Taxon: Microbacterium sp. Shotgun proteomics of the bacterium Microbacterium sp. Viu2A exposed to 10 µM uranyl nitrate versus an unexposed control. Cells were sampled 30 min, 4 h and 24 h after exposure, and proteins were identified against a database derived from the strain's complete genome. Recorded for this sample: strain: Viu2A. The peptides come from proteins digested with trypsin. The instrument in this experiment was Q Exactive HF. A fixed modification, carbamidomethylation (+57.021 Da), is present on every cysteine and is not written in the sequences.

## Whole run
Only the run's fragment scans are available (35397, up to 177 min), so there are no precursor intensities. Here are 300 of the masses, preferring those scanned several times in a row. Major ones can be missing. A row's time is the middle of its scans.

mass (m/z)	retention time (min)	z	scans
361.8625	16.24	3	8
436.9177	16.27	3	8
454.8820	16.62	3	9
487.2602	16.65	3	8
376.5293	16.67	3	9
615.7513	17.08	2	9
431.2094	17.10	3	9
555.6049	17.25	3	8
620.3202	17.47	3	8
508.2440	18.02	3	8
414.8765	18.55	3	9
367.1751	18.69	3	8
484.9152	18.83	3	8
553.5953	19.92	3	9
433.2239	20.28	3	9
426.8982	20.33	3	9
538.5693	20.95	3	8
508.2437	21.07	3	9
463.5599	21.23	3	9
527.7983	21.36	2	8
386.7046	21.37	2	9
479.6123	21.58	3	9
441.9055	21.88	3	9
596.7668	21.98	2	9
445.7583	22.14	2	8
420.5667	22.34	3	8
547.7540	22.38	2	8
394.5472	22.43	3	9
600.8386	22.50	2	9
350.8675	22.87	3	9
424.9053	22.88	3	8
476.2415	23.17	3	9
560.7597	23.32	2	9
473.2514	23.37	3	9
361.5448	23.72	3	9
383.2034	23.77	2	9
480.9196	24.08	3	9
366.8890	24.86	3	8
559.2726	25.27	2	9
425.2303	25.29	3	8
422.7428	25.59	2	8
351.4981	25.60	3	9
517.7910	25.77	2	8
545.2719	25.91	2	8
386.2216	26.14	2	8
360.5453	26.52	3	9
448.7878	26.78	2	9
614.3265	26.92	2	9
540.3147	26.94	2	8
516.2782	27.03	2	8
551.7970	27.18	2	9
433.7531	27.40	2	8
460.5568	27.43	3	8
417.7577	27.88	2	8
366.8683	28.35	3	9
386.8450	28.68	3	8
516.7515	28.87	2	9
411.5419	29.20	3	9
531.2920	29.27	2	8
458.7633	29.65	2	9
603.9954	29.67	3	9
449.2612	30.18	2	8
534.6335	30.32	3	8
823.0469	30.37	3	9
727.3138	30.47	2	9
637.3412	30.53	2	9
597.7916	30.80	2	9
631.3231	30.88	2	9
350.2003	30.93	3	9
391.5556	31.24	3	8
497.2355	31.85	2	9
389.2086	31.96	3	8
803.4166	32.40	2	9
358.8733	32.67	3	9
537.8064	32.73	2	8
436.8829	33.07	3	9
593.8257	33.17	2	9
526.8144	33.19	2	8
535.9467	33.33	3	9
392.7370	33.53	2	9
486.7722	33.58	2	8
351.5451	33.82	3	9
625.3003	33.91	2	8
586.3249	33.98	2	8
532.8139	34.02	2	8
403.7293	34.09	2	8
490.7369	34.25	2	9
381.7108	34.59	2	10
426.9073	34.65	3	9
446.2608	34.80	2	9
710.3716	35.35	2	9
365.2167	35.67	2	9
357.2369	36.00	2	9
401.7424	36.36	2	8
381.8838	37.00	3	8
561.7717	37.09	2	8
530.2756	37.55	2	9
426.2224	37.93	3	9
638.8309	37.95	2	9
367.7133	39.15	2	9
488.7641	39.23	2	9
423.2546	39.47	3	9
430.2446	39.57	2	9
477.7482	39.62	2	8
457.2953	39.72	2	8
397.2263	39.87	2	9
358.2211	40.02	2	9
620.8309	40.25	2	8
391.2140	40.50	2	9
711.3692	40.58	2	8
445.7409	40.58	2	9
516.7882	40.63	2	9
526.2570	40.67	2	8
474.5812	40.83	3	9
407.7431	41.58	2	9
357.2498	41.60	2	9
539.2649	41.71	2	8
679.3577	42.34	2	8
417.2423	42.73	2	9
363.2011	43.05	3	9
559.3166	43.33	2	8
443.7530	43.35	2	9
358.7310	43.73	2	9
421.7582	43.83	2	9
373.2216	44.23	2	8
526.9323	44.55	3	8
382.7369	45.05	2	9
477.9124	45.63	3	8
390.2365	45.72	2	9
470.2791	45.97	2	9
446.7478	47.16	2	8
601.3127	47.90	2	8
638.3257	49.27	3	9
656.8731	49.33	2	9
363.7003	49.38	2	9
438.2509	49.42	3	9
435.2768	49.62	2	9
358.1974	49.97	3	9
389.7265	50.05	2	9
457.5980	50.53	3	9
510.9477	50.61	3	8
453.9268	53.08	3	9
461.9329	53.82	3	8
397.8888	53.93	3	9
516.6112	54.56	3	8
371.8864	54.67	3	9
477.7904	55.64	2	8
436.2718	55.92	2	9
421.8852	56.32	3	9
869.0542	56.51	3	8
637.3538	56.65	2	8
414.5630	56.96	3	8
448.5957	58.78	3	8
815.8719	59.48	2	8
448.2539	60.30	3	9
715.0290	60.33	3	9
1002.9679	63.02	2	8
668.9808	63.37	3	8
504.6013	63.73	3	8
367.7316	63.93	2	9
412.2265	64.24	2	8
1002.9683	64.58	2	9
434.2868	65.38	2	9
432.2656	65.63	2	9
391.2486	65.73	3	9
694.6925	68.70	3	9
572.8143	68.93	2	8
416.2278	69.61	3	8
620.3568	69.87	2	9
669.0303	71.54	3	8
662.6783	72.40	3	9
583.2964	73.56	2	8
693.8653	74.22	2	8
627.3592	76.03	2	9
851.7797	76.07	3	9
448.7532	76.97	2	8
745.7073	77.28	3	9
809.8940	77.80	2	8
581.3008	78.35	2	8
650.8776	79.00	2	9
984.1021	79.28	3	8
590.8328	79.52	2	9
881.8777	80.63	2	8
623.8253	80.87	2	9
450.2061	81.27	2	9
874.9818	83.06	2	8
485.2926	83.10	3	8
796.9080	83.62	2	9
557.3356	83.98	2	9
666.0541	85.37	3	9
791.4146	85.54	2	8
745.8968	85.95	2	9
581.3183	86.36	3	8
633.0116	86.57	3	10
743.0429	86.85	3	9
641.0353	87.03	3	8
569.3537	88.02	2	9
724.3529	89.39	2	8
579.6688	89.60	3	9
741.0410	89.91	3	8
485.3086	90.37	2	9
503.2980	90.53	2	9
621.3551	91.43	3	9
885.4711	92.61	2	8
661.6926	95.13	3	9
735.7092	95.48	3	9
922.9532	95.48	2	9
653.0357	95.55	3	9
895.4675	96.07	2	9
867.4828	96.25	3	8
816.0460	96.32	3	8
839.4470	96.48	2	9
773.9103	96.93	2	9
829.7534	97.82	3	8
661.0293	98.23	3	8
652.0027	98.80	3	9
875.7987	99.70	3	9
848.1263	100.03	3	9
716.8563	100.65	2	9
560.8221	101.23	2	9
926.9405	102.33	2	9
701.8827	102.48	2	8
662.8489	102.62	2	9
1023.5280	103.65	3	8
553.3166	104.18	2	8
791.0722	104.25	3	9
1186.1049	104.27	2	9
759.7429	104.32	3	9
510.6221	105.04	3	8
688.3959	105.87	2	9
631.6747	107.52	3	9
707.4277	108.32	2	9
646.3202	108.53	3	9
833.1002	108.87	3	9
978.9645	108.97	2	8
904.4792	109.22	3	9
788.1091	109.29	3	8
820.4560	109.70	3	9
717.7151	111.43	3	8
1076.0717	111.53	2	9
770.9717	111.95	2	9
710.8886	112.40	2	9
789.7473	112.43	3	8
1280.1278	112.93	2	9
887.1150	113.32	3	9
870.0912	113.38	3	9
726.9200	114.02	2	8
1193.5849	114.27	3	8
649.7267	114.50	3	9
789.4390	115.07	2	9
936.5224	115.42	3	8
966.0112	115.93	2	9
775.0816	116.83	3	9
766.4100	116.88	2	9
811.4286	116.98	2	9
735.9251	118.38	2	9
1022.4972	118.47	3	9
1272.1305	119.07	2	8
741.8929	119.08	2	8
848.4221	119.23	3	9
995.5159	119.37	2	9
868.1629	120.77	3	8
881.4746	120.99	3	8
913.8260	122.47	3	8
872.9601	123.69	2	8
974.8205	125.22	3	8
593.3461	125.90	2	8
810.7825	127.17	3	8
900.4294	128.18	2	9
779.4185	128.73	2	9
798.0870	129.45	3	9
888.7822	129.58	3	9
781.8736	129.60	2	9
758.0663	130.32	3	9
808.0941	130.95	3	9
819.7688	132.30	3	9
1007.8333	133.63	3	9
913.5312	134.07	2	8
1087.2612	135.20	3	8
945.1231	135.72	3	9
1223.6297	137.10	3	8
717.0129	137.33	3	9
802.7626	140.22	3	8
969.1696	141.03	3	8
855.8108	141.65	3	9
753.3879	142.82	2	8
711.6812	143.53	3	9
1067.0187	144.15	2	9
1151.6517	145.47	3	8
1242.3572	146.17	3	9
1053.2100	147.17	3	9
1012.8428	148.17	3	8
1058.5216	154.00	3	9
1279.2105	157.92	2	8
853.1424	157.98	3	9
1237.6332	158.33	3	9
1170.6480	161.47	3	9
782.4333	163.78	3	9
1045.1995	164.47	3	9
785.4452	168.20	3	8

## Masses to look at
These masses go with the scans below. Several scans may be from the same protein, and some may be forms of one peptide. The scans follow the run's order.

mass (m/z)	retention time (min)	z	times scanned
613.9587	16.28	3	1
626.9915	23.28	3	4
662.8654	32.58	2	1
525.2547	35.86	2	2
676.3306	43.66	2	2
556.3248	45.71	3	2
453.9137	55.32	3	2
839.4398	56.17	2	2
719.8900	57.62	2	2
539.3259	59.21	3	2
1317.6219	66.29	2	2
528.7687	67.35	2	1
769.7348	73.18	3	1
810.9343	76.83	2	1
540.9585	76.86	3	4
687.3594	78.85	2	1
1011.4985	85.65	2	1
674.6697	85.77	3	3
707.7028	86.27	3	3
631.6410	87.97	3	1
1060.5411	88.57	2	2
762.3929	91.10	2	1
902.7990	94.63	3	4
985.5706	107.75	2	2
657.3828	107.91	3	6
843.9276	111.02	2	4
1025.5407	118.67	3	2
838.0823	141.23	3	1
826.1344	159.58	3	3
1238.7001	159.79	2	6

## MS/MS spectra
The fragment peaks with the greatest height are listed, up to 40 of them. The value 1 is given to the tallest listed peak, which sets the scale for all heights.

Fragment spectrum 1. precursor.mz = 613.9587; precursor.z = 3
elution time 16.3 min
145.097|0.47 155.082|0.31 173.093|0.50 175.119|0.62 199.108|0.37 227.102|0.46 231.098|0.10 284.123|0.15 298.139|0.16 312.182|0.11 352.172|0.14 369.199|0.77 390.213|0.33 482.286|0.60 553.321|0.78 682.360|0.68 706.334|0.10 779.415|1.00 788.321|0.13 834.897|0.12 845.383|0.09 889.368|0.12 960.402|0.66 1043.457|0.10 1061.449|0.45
Assignments: 145.10 [a2]; 155.08 [b2-H2O]; 173.09 [b2]; 175.12 [y1]; 199.11 [internal TP]; 227.10 [internal PE]; 231.10 [internal TE]; 284.12 [b3-H2O]; 298.14 [internal PEA]; 312.18 [y2]; 352.17 [y3-NH3]; 369.20 [y3]; 390.21 [y7^2]; 482.29 [y4]; 553.32 [y5]; 682.36 [y6]; 779.42 [y7]; 845.38 [b8]; 960.40 [b9]; 1061.45 [b10]
Candidate sequences:
  ATEQGRSDDTPEAIGHR, probability 0.99

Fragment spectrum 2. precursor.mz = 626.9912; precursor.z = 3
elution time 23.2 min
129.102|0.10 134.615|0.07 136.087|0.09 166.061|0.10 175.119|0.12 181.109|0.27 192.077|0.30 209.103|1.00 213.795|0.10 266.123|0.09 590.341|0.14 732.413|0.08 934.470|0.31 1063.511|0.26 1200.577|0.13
Assignments: 175.12 [y1]; 181.11 [a2]; 209.10 [b2]; 266.12 [b3]; 590.34 [y4]; 732.41 [y6]; 934.47 [y8]; 1063.51 [y9]; 1200.58 [y10]
Candidate sequences:
  AHGVSVKHESDAAWTKR, probability 0.99

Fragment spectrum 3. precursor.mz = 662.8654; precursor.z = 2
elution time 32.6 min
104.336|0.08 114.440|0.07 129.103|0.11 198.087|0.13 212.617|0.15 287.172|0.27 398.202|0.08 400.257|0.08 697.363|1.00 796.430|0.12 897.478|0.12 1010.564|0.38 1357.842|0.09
Assignments: 129.10 [y1-H2O]; 198.09 [b3-H2O]; 697.36 [y7]; 796.43 [y8]; 897.48 [y9]; 1010.56 [y10]
Candidate sequences:
  GTGVLTVPGSHTAK, probability 0.90

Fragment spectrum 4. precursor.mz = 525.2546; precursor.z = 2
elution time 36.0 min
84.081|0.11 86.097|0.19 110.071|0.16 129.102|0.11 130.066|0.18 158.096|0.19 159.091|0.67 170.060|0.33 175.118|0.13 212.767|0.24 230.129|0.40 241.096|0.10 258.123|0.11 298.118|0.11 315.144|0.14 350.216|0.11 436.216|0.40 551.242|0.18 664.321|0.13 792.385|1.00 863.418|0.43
Assignments: 86.10 [L/I immonium]; 159.09 [W immonium]; 175.12 [y1]; 230.13 [a2]; 258.12 [b2]; 315.14 [b3]; 436.22 [y4]; 551.24 [y5]; 664.32 [y6]; 792.39 [y8]; 863.42 [y9]
Candidate sequences:
  WAGAIDSSSR, probability 0.99

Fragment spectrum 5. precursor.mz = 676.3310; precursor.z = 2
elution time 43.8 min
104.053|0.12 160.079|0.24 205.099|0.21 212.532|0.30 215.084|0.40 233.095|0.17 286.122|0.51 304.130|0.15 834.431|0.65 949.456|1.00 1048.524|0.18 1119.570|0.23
Assignments: 104.05 [M immonium]; 205.10 [a2]; 215.08 [b2-H2O]; 233.10 [b2]; 286.12 [b3-H2O]; 304.13 [b3]; 834.43 [y8]; 949.46 [y9]; 1048.52 [y10]; 1119.57 [y11]
Candidate sequences:
  MTAVDGTETISAR, probability 0.90

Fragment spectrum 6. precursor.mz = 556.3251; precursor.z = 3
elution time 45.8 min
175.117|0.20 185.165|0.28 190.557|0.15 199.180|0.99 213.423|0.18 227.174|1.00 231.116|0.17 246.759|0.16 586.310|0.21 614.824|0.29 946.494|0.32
Assignments: 175.12 [y1]; 199.18 [a2]; 227.17 [b2]; 586.31 [y12^2]; 614.82 [y13^2]; 946.49 [y10]
Candidate sequences:
  LLIVGPQGSGKGTQGVR, probability 0.90

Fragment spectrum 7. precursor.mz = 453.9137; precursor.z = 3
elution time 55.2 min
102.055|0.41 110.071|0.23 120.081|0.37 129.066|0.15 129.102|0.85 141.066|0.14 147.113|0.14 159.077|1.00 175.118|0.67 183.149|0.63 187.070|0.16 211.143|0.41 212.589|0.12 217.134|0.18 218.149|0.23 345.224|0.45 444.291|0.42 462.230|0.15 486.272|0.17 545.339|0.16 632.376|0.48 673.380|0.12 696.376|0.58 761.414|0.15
Assignments: none made
Candidate sequences: unknown
Some peaks fit a peptide that may have been co-isolated: M[Oxidation]KPIIESTVGIR/3 at m/z 453.93, with 175.12 [y1]; 345.22 [y3]; 444.29 [y4]; 486.27 [b4]; 545.34 [y5]; 632.38 [y6]; 761.41 [y7]

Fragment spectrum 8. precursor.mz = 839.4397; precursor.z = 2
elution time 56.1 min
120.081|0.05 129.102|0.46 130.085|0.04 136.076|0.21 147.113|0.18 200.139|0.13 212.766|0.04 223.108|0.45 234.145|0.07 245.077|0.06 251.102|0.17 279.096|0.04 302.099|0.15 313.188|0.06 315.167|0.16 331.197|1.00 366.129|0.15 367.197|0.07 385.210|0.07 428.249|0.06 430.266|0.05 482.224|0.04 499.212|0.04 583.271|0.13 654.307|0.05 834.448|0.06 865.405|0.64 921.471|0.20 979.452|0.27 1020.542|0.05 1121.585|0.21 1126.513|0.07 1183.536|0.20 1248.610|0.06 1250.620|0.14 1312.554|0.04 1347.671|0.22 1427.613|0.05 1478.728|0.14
Assignments: 120.08 [F immonium]; 129.10 [y1-H2O]; 130.09 [y1-NH3]; 147.11 [y1]; 200.14 [b2]; 234.15 [y2]; 313.19 [y3-H2O]; 315.17 [b3]; 331.20 [y3]; 428.25 [b4]; 430.27 [y4]; 834.45 [y8]; 921.47 [y9]; 1020.54 [y10]; 1121.59 [y11]; 1248.61 [b12]; 1250.62 [y12]; 1347.67 [b13]; 1478.73 [y14]
Candidate sequences:
  AKDLETVSGAEFVPSK, probability 0.99
Likely co-fragmented peptide: SYDEGFNPNATDGYK/2 at m/z 839.36, with 251.10 [b2]; 366.13 [b3]; 367.20 [y3]; 482.22 [y4]; 583.27 [y5]; 654.31 [y6]; 865.41 [y8]; 979.45 [y9]; 1126.51 [y10]; 1183.54 [y11]; 1427.61 [y13]

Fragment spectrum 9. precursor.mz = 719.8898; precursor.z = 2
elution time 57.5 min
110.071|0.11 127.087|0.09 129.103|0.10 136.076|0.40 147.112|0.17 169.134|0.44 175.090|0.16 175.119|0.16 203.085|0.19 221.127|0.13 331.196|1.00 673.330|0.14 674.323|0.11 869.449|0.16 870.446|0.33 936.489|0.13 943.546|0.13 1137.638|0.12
Assignments: 110.07 [H immonium]; 129.10 [y1-H2O]; 147.11 [y1]; 175.09 [a2]; 203.09 [b2]; 331.20 [y3]; 936.49 [b9]; 943.55 [y9]; 1137.64 [y11]
Candidate sequences:
  AMVGHLVLDATPSK, probability 0.90

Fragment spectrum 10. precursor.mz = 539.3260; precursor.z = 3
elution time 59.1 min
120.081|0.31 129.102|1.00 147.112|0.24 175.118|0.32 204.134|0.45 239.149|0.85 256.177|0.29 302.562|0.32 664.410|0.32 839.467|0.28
Assignments: 120.08 [b2-NH3^2]; 129.10 [y1-H2O]; 147.11 [y1]; 204.13 [y2]; 239.15 [b2-NH3]; 256.18 [b2]; 664.41 [b6]; 839.47 [y8]
Candidate sequences:
  VRPPLTIGHQLSLGK, probability 0.90

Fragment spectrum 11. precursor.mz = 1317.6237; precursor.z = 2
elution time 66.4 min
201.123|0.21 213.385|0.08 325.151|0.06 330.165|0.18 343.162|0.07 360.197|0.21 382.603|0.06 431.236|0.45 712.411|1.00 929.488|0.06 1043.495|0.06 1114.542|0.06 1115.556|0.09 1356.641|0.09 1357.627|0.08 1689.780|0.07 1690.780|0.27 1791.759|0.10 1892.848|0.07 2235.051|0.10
Assignments: 201.12 [b2]; 330.17 [b3]; 343.16 [internal PSGT]; 360.20 [y3]; 431.24 [y4]; 712.41 [y7]; 1043.50 [y10]; 1114.54 [y11]; 1356.64 [y13]; 1689.78 [y16]
Candidate sequences:
  TVEAPSGTTTGFENQADTDPAIAANR, probability 0.90

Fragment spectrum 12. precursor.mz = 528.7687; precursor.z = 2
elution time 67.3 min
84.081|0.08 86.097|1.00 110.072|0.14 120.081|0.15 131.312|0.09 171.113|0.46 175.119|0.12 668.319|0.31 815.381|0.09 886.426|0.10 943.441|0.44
Assignments: 86.10 [L/I immonium]; 120.08 [F immonium]; 171.11 [b2]; 175.12 [y1]; 668.32 [y5]; 815.38 [y6]; 886.43 [y7]; 943.44 [y8]
Candidate sequences:
  IGAFCYGIR, probability 0.99

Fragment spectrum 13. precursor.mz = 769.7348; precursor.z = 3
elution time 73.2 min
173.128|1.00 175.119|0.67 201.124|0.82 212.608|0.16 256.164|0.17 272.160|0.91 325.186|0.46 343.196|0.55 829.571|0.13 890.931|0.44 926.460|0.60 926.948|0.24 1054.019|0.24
Assignments: 173.13 [a2]; 175.12 [y1]; 201.12 [b2]; 256.16 [internal LAA]; 272.16 [b3]; 325.19 [b4-H2O]; 343.20 [b4]; 890.93 [y16^2]; 926.46 [y17^2]; 1054.02 [y20^2]
Candidate sequences:
  SLAALATDEAGFVPGPHRVQDR, probability 0.90

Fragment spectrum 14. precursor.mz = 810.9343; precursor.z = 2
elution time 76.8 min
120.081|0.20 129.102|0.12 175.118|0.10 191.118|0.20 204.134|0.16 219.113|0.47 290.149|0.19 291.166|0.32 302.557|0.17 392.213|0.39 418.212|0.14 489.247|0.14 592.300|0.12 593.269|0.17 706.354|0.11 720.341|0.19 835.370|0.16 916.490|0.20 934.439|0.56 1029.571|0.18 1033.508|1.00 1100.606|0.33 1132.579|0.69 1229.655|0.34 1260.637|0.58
Assignments: 120.08 [F immonium]; 129.10 [y1-H2O]; 204.13 [y2]; 291.17 [y3]; 392.21 [y4]; 592.30 [y6]; 593.27 [b5]; 706.35 [b6]; 916.49 [b8]; 1029.57 [b9]; 1100.61 [b10]; 1229.66 [b11]
Candidate sequences:
  SFRSDLPLLAETSGK, probability 0.99
Likely co-fragmented peptide: FAAAGAVVVDNSSAWR/2 at m/z 810.91, with 175.12 [y1]; 219.11 [b2]; 290.15 [b3]; 418.21 [b5]; 489.25 [b6]; 720.34 [y6]; 835.37 [y7]; 934.44 [y8]; 1033.51 [y9]; 1132.58 [y10]; 1260.64 [y12]

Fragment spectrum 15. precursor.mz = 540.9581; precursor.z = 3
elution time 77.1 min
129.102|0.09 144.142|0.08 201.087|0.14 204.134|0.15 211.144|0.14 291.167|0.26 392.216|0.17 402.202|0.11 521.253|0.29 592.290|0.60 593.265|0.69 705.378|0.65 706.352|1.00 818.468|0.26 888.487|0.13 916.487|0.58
The same neutral mass as scan 14, at another charge and at about the same time. Recurring here: scan 14's b5, b6, b8, y2, y3, y4 and y6.
Assignments: 129.10 [y1-H2O]; 201.09 [internal AE]; 204.13 [y2]; 211.14 [internal LP]; 291.17 [y3]; 392.22 [y4]; 402.20 [b7^2]; 521.25 [y5]; 592.29 [y6]; 593.27 [b5]; 705.38 [y7]; 706.35 [b6]; 818.47 [y8]; 888.49 [a8]; 916.49 [b8]
Candidate sequences:
  SFRSDLPLLAETSGK, probability 0.99

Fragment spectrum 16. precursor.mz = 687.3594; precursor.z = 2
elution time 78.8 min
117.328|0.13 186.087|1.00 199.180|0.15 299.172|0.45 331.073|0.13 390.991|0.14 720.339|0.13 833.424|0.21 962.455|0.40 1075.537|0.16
Assignments: 186.09 [b2]; 299.17 [b3]; 720.34 [y7]; 833.42 [y8]; 962.46 [y9]; 1075.54 [y10]
Candidate sequences:
  GQLIEIMANEAGK, probability 0.90

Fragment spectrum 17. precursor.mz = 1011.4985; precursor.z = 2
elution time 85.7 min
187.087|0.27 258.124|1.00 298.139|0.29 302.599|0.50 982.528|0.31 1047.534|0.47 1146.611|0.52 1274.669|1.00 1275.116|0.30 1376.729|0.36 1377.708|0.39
Assignments: 258.12 [b2]; 1047.53 [y10]; 1146.61 [y11]; 1274.67 [y13]
Candidate sequences:
  AWVDEFGAVSDKSGLGVER, probability 0.60

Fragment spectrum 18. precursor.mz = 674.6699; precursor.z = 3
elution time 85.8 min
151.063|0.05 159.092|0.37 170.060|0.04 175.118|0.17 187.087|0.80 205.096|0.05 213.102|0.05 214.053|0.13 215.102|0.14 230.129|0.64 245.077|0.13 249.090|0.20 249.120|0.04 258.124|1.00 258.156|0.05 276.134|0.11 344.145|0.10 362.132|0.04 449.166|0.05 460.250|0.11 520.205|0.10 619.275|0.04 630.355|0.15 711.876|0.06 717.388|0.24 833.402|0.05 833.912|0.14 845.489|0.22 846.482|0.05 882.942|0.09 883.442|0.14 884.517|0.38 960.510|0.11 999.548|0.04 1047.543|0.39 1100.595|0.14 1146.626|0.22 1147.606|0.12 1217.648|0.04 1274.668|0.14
Assignments: 159.09 [W immonium]; 175.12 [y1]; 205.10 [internal FG]; 215.10 [internal VD]; 230.13 [a2]; 245.08 [internal DE]; 258.12 [b2]; 276.13 [internal FGA]; 344.15 [internal VDE]; 449.17 [internal DEFG]; 460.25 [y4]; 630.36 [y6]; 717.39 [y7]; 833.40 [y16^2]; 845.49 [y8]; 882.94 [y17^2]; 883.44 [y17^2 13C]; 960.51 [y9]; 1047.54 [y10]; 1217.65 [y12]; 1274.67 [y13]
Candidate sequences:
  AWVDEFGAVSDKSGLGVER, probability 0.98

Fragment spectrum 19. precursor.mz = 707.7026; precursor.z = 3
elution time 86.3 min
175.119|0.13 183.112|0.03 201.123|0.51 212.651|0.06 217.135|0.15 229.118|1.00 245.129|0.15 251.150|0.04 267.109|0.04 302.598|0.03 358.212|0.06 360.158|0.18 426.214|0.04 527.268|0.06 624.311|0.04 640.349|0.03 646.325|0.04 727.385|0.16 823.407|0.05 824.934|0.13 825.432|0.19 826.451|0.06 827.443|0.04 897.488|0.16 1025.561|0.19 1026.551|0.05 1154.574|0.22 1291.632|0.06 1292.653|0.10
Assignments: 175.12 [y1]; 201.12 [a2]; 217.14 [internal ML-CO]; 229.12 [b2]; 245.13 [internal ML]; 251.15 [internal LH]; 267.11 [internal HE]; 358.21 [internal LPF]; 360.16 [b3]; 426.21 [y3]; 527.27 [y4]; 624.31 [internal PFLHE]; 640.35 [y5]; 646.33 [y11^2]; 727.39 [y6]; 824.93 [y14^2]; 825.43 [y14^2 13C]; 826.45 [y7]; 897.49 [y8]; 1025.56 [y9]; 1154.57 [y10]; 1291.63 [y11]
Candidate sequences:
  VEMLPFLHEQAVSITNHR, probability 0.99

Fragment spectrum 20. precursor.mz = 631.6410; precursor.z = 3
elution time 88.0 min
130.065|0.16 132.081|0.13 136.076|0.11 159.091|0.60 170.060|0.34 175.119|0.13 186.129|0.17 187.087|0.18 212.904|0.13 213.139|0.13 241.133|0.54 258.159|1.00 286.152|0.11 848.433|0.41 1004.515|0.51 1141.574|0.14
Assignments: 136.08 [Y immonium]; 159.09 [W immonium]; 175.12 [y1]; 258.16 [a2]; 286.15 [b2]; 848.43 [y7]; 1004.52 [y9]; 1141.57 [y10]
Candidate sequences:
  WVYTAMHGVGWETLSR, probability 0.90

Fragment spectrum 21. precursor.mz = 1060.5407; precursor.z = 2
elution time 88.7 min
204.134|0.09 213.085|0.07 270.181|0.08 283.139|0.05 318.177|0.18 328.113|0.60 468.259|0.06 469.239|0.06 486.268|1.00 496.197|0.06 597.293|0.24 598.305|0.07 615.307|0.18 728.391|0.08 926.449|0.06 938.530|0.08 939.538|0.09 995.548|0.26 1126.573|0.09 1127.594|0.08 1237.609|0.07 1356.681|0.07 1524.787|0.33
Assignments: 204.13 [y2]; 213.09 [internal PD]; 270.18 [b3]; 283.14 [internal PAN]; 318.18 [y3]; 328.11 [internal PDD]; 469.24 [y5-NH3]; 486.27 [y5]; 597.29 [b6]; 615.31 [y6]; 728.39 [y7]; 938.53 [y9]; 939.54 [y9 13C]; 995.55 [y10]; 1237.61 [y12-NH3]
Candidate sequences:
  VGLPDDPATQMGPIIEPANGK, probability 0.99

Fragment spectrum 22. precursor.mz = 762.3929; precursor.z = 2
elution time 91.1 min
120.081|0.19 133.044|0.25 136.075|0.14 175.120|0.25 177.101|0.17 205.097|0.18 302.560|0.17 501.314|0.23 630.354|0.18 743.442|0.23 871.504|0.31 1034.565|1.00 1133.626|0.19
Assignments: 120.08 [F immonium]; 136.08 [Y immonium]; 175.12 [y1]; 177.10 [a2]; 205.10 [b2]; 501.31 [y5]; 630.35 [y6]; 743.44 [y7]; 871.50 [y8]; 1034.57 [y9]; 1133.63 [y10]
Candidate sequences:
  GFGEVYQLEGGIVR, probability 0.90

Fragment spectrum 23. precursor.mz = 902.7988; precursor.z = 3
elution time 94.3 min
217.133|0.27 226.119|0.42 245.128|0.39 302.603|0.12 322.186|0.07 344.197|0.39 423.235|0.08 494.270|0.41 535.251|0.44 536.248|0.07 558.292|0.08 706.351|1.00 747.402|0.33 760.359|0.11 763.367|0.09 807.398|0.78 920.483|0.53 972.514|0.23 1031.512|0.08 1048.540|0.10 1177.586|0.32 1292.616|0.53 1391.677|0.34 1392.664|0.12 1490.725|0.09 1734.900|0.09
Assignments: 217.13 [internal PF-CO]; 226.12 [internal PQ]; 245.13 [internal PF]; 322.19 [y2]; 344.20 [internal PFV]; 423.24 [y3]; 494.27 [y4]; 558.29 [internal PFVVD]; 706.35 [y6]; 747.40 [b7]; 807.40 [y7]; 920.48 [y8]; 972.51 [b9]; 1031.51 [y9-NH3]; 1048.54 [y9]; 1177.59 [y10]; 1292.62 [y11]; 1391.68 [y12]
Candidate sequences:
  IVKDAGYPQPFVVDEQLTPDATFR, probability 0.99

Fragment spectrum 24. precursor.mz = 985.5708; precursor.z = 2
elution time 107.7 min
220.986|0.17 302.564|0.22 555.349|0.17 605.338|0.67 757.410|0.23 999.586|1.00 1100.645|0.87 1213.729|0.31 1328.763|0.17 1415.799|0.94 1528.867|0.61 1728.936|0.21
Assignments: 555.35 [b5]; 605.34 [y5]; 757.41 [b7]; 999.59 [y9]; 1100.65 [y10]; 1213.73 [y11]; 1328.76 [y12]; 1415.80 [y13]; 1528.87 [y14]; 1728.94 [y16]
Candidate sequences:
  KLAELSDITPALLPGYLR, probability 0.90

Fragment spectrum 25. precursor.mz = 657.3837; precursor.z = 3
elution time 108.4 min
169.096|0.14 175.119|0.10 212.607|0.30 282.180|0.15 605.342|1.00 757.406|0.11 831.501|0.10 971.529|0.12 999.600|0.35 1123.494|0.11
Same neutral mass as scan 24, in a different charge state. The peaks in common include that scan's b7, y5 and y9.
Assignments: 169.10 [internal PA]; 175.12 [y1]; 282.18 [internal PAL]; 605.34 [y5]; 757.41 [b7]; 831.50 [y7]; 971.53 [b9]; 999.60 [y9]
Candidate sequences:
  KLAELSDITPALLPGYLR, probability 0.90

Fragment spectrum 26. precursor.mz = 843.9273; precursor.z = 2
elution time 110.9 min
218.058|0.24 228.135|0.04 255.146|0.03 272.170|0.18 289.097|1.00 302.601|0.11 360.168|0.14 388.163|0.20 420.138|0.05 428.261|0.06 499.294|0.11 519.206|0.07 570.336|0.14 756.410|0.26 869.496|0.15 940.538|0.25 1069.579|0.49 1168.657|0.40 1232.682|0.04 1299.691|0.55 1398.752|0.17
Assignments: 218.06 [b2]; 228.14 [internal GAV]; 255.15 [y2-NH3]; 272.17 [y2]; 289.10 [b3]; 360.17 [a4]; 388.16 [b4]; 428.26 [y4]; 499.29 [y5]; 519.21 [b5]; 570.34 [y6]; 756.41 [y7]; 869.50 [y8]; 940.54 [y9]; 1069.58 [y10]; 1168.66 [y11]; 1299.69 [y12]; 1398.75 [y13]
Candidate sequences:
  CGAVMVEALWAAGVPR, probability 0.99

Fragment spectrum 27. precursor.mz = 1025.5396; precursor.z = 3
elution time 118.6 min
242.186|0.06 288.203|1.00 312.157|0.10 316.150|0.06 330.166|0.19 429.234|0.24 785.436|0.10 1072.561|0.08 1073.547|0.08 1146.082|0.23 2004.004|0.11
Assignments: 242.19 [internal LK]; 288.20 [y2]; 312.16 [b3-H2O]; 316.15 [internal SEV]; 330.17 [b3]; 429.23 [b4]; 785.44 [b7]; 1072.56 [y9]
Candidate sequences:
  LSEVLKDPNGLAFTVGFVDGVMRPEDLR, probability 0.60

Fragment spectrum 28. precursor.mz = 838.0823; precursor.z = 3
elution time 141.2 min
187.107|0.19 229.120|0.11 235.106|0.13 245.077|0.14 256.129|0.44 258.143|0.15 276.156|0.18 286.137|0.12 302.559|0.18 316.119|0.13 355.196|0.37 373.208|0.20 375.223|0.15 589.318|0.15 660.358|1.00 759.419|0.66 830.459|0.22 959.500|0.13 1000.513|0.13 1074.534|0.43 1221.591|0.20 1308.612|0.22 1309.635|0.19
Assignments: 187.11 [b2]; 235.11 [internal SF]; 245.08 [internal DE]; 256.13 [b3-H2O]; 258.14 [y2-H2O]; 276.16 [y2]; 286.14 [internal VAD]; 355.20 [b4-H2O]; 373.21 [b4]; 375.22 [y3]; 589.32 [y5]; 660.36 [y6]; 759.42 [y7]; 830.46 [y8]; 959.50 [y9]; 1000.51 [b10-H2O]; 1074.53 [y10]; 1221.59 [y11]; 1308.61 [y12]
Candidate sequences:
  VSSVVSQLSMWSFDEAVADVVEK, probability 0.99

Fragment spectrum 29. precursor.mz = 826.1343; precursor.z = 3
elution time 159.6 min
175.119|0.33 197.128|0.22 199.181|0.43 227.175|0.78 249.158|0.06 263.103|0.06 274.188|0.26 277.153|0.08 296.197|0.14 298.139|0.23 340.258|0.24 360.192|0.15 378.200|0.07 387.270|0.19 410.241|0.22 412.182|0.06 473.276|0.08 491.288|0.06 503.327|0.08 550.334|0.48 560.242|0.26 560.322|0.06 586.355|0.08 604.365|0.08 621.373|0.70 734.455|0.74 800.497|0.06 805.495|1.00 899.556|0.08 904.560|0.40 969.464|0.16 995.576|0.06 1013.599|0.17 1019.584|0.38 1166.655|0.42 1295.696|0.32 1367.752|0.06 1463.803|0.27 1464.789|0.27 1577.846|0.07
Assignments: 175.12 [y1]; 197.13 [internal PV]; 199.18 [a2]; 227.18 [b2]; 249.16 [internal LY-CO]; 263.10 [internal FD]; 274.19 [y2]; 277.15 [internal LY]; 296.20 [internal PVV]; 298.14 [internal PAE]; 340.26 [b3]; 360.19 [internal LYT-H2O]; 378.20 [internal LYT]; 387.27 [y3]; 410.24 [internal PVVN]; 412.18 [internal NPAE]; 491.29 [internal LLYT]; 503.33 [b4]; 550.33 [y4]; 586.36 [b5-H2O]; 604.37 [b5]; 621.37 [y5]; 734.46 [y6]; 800.50 [b7]; 805.50 [y7]; 899.56 [b8]; 904.56 [y8]; 995.58 [b9-H2O]; 1013.60 [b9]; 1019.58 [y9]; 1166.66 [y10]; 1295.70 [y11]; 1463.80 [y13]; 1577.85 [y14]
Candidate sequences:
  LLLYTPVVNPAEFDVAIAYLVR, probability 0.99

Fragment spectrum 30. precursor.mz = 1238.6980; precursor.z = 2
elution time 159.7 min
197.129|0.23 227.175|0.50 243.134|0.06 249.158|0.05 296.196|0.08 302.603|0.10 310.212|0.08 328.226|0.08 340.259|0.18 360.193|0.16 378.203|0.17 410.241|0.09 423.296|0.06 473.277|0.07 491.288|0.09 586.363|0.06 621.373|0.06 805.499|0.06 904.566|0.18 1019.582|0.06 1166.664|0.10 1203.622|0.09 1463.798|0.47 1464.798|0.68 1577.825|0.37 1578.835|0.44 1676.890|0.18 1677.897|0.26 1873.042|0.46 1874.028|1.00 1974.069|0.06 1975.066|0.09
The same neutral mass as scan 29, in a different charge state and at about the same time. Shared peaks include scan 29's b3, y5, y7, y8, y9, y10, y13 and y14.
Assignments: 197.13 [internal PV]; 227.18 [b2]; 296.20 [internal PVV]; 340.26 [b3]; 360.19 [internal LYT-H2O]; 378.20 [internal LYT]; 410.24 [internal PVVN]; 491.29 [internal LLYT]; 586.36 [b5-H2O]; 621.37 [y5]; 805.50 [y7]; 904.57 [y8]; 1019.58 [y9]; 1166.66 [y10]; 1463.80 [y13]; 1464.80 [y13 13C]; 1577.83 [y14]; 1578.84 [y14 13C]; 1676.89 [y15]; 1677.90 [y15 13C]; 1873.04 [y17]; 1974.07 [y18]; 1975.07 [y18 13C]
Candidate sequences:
  LLLYTPVVNPAEFDVAIAYLVR, probability 0.99

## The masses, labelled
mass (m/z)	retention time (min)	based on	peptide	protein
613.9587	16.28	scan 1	ATEQGRSDDTPEAIGHR	adk
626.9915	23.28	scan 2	AHGVSVKHESDAAWTKR	L-glutamate gamma-semialdehyde dehydrogenase (A0AAD3ZZ11)
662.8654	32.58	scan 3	GTGVLTVPGSHTAK	FAD-dependent oxidoreductase (A0AAD3ZYK8)
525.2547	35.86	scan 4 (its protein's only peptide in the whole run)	WAGAIDSSSR	Oxidoreductase (A0A4Y4BBV1) (rests on one peptide)
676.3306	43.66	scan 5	MTAVDGTETISAR	Histidinol-phosphatase (A0AAD3ZZW1)
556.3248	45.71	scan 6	LLIVGPQGSGKGTQGVR	adk
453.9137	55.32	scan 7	unknown	-
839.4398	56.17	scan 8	AKDLETVSGAEFVPSK	L-glutamate gamma-semialdehyde dehydrogenase (A0AAD3ZZ11)
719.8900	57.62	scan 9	AMVGHLVLDATPSK	L-glutamate gamma-semialdehyde dehydrogenase (A0AAD3ZZ11)
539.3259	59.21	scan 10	VRPPLTIGHQLSLGK	FAD-dependent oxidoreductase (A0AAD3ZYK8)
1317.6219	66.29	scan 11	TVEAPSGTTTGFENQADTDPAIAANR	L-glutamate gamma-semialdehyde dehydrogenase (A0AAD3ZZ11)
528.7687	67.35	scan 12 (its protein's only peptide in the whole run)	IGAFCYGIR	Alanine racemase (A0ACD4BA76) (rests on one peptide)
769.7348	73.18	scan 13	SLAALATDEAGFVPGPHRVQDR	L-glutamate gamma-semialdehyde dehydrogenase (A0AAD3ZZ11)
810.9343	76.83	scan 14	SFRSDLPLLAETSGK	L-glutamate gamma-semialdehyde dehydrogenase (A0AAD3ZZ11)
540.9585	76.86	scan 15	SFRSDLPLLAETSGK	L-glutamate gamma-semialdehyde dehydrogenase (A0AAD3ZZ11)
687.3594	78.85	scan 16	GQLIEIMANEAGK	L-glutamate gamma-semialdehyde dehydrogenase (A0AAD3ZZ11)
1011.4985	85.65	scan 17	AWVDEFGAVSDKSGLGVER (uncertain)	L-glutamate gamma-semialdehyde dehydrogenase (A0AAD3ZZ11), if the peptide is right
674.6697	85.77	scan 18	AWVDEFGAVSDKSGLGVER	L-glutamate gamma-semialdehyde dehydrogenase (A0AAD3ZZ11)
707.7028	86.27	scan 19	VEMLPFLHEQAVSITNHR	L-glutamate gamma-semialdehyde dehydrogenase (A0AAD3ZZ11)
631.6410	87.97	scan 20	WVYTAMHGVGWETLSR	Phospho-sugar mutase (A0AAD3ZYJ1)
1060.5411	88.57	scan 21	VGLPDDPATQMGPIIEPANGK	L-glutamate gamma-semialdehyde dehydrogenase (A0AAD3ZZ11)
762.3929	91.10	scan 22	GFGEVYQLEGGIVR	Rhodanese-related sulfurtransferase (A0ACD4B3K4)
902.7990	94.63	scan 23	IVKDAGYPQPFVVDEQLTPDATFR	Phospho-sugar mutase (A0AAD3ZYJ1)
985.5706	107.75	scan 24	KLAELSDITPALLPGYLR	L-glutamate gamma-semialdehyde dehydrogenase (A0AAD3ZZ11)
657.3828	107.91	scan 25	KLAELSDITPALLPGYLR	L-glutamate gamma-semialdehyde dehydrogenase (A0AAD3ZZ11)
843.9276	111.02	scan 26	CGAVMVEALWAAGVPR	L-glutamate gamma-semialdehyde dehydrogenase (A0AAD3ZZ11)
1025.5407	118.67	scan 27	LSEVLKDPNGLAFTVGFVDGVMRPEDLR (uncertain)	L-glutamate gamma-semialdehyde dehydrogenase (A0AAD3ZZ11), if the peptide is right
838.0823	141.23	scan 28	VSSVVSQLSMWSFDEAVADVVEK	L-glutamate gamma-semialdehyde dehydrogenase (A0AAD3ZZ11)
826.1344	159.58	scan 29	LLLYTPVVNPAEFDVAIAYLVR	L-glutamate gamma-semialdehyde dehydrogenase (A0AAD3ZZ11)
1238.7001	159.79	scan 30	LLLYTPVVNPAEFDVAIAYLVR	L-glutamate gamma-semialdehyde dehydrogenase (A0AAD3ZZ11)

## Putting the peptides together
- Scans 1 and 6: 2 peptides of Adenylate kinase (adk, A0A4Y4B4T9, Microbacterium maritypicum). These scans cover residues 7-23 and 132-148 of its 201 residues.
- Scans 2, 8, 9, 11, 13, 14, 15, 16, 18, 19, 21, 24, 25, 26, 28, 29 and 30: 14 peptides of L-glutamate gamma-semialdehyde dehydrogenase (F6W70_01005, A0AAD3ZZ11, Microbacterium maritypicum). These scans cover residues 70-87, 114-127, 180-202, 396-417, 452-499, 568-580, 603-618, 658-673, 713-727, 788-808, 995-1013, 1067-1083 and 1127-1144 of its 1156 residues. Scans 17 and 27 may belong here too.
- Scans 3 and 10: 2 peptides of FAD-dependent oxidoreductase (F6W70_01305, A0AAD3ZYK8, Microbacterium maritypicum). These scans cover residues 150-164 and 372-385 of its 521 residues.
- Scans 20 and 23: 2 peptides of Phospho-sugar mutase (F6W70_15245, A0AAD3ZYJ1, Microbacterium maritypicum). These scans cover residues 236-275 of its 556 residues.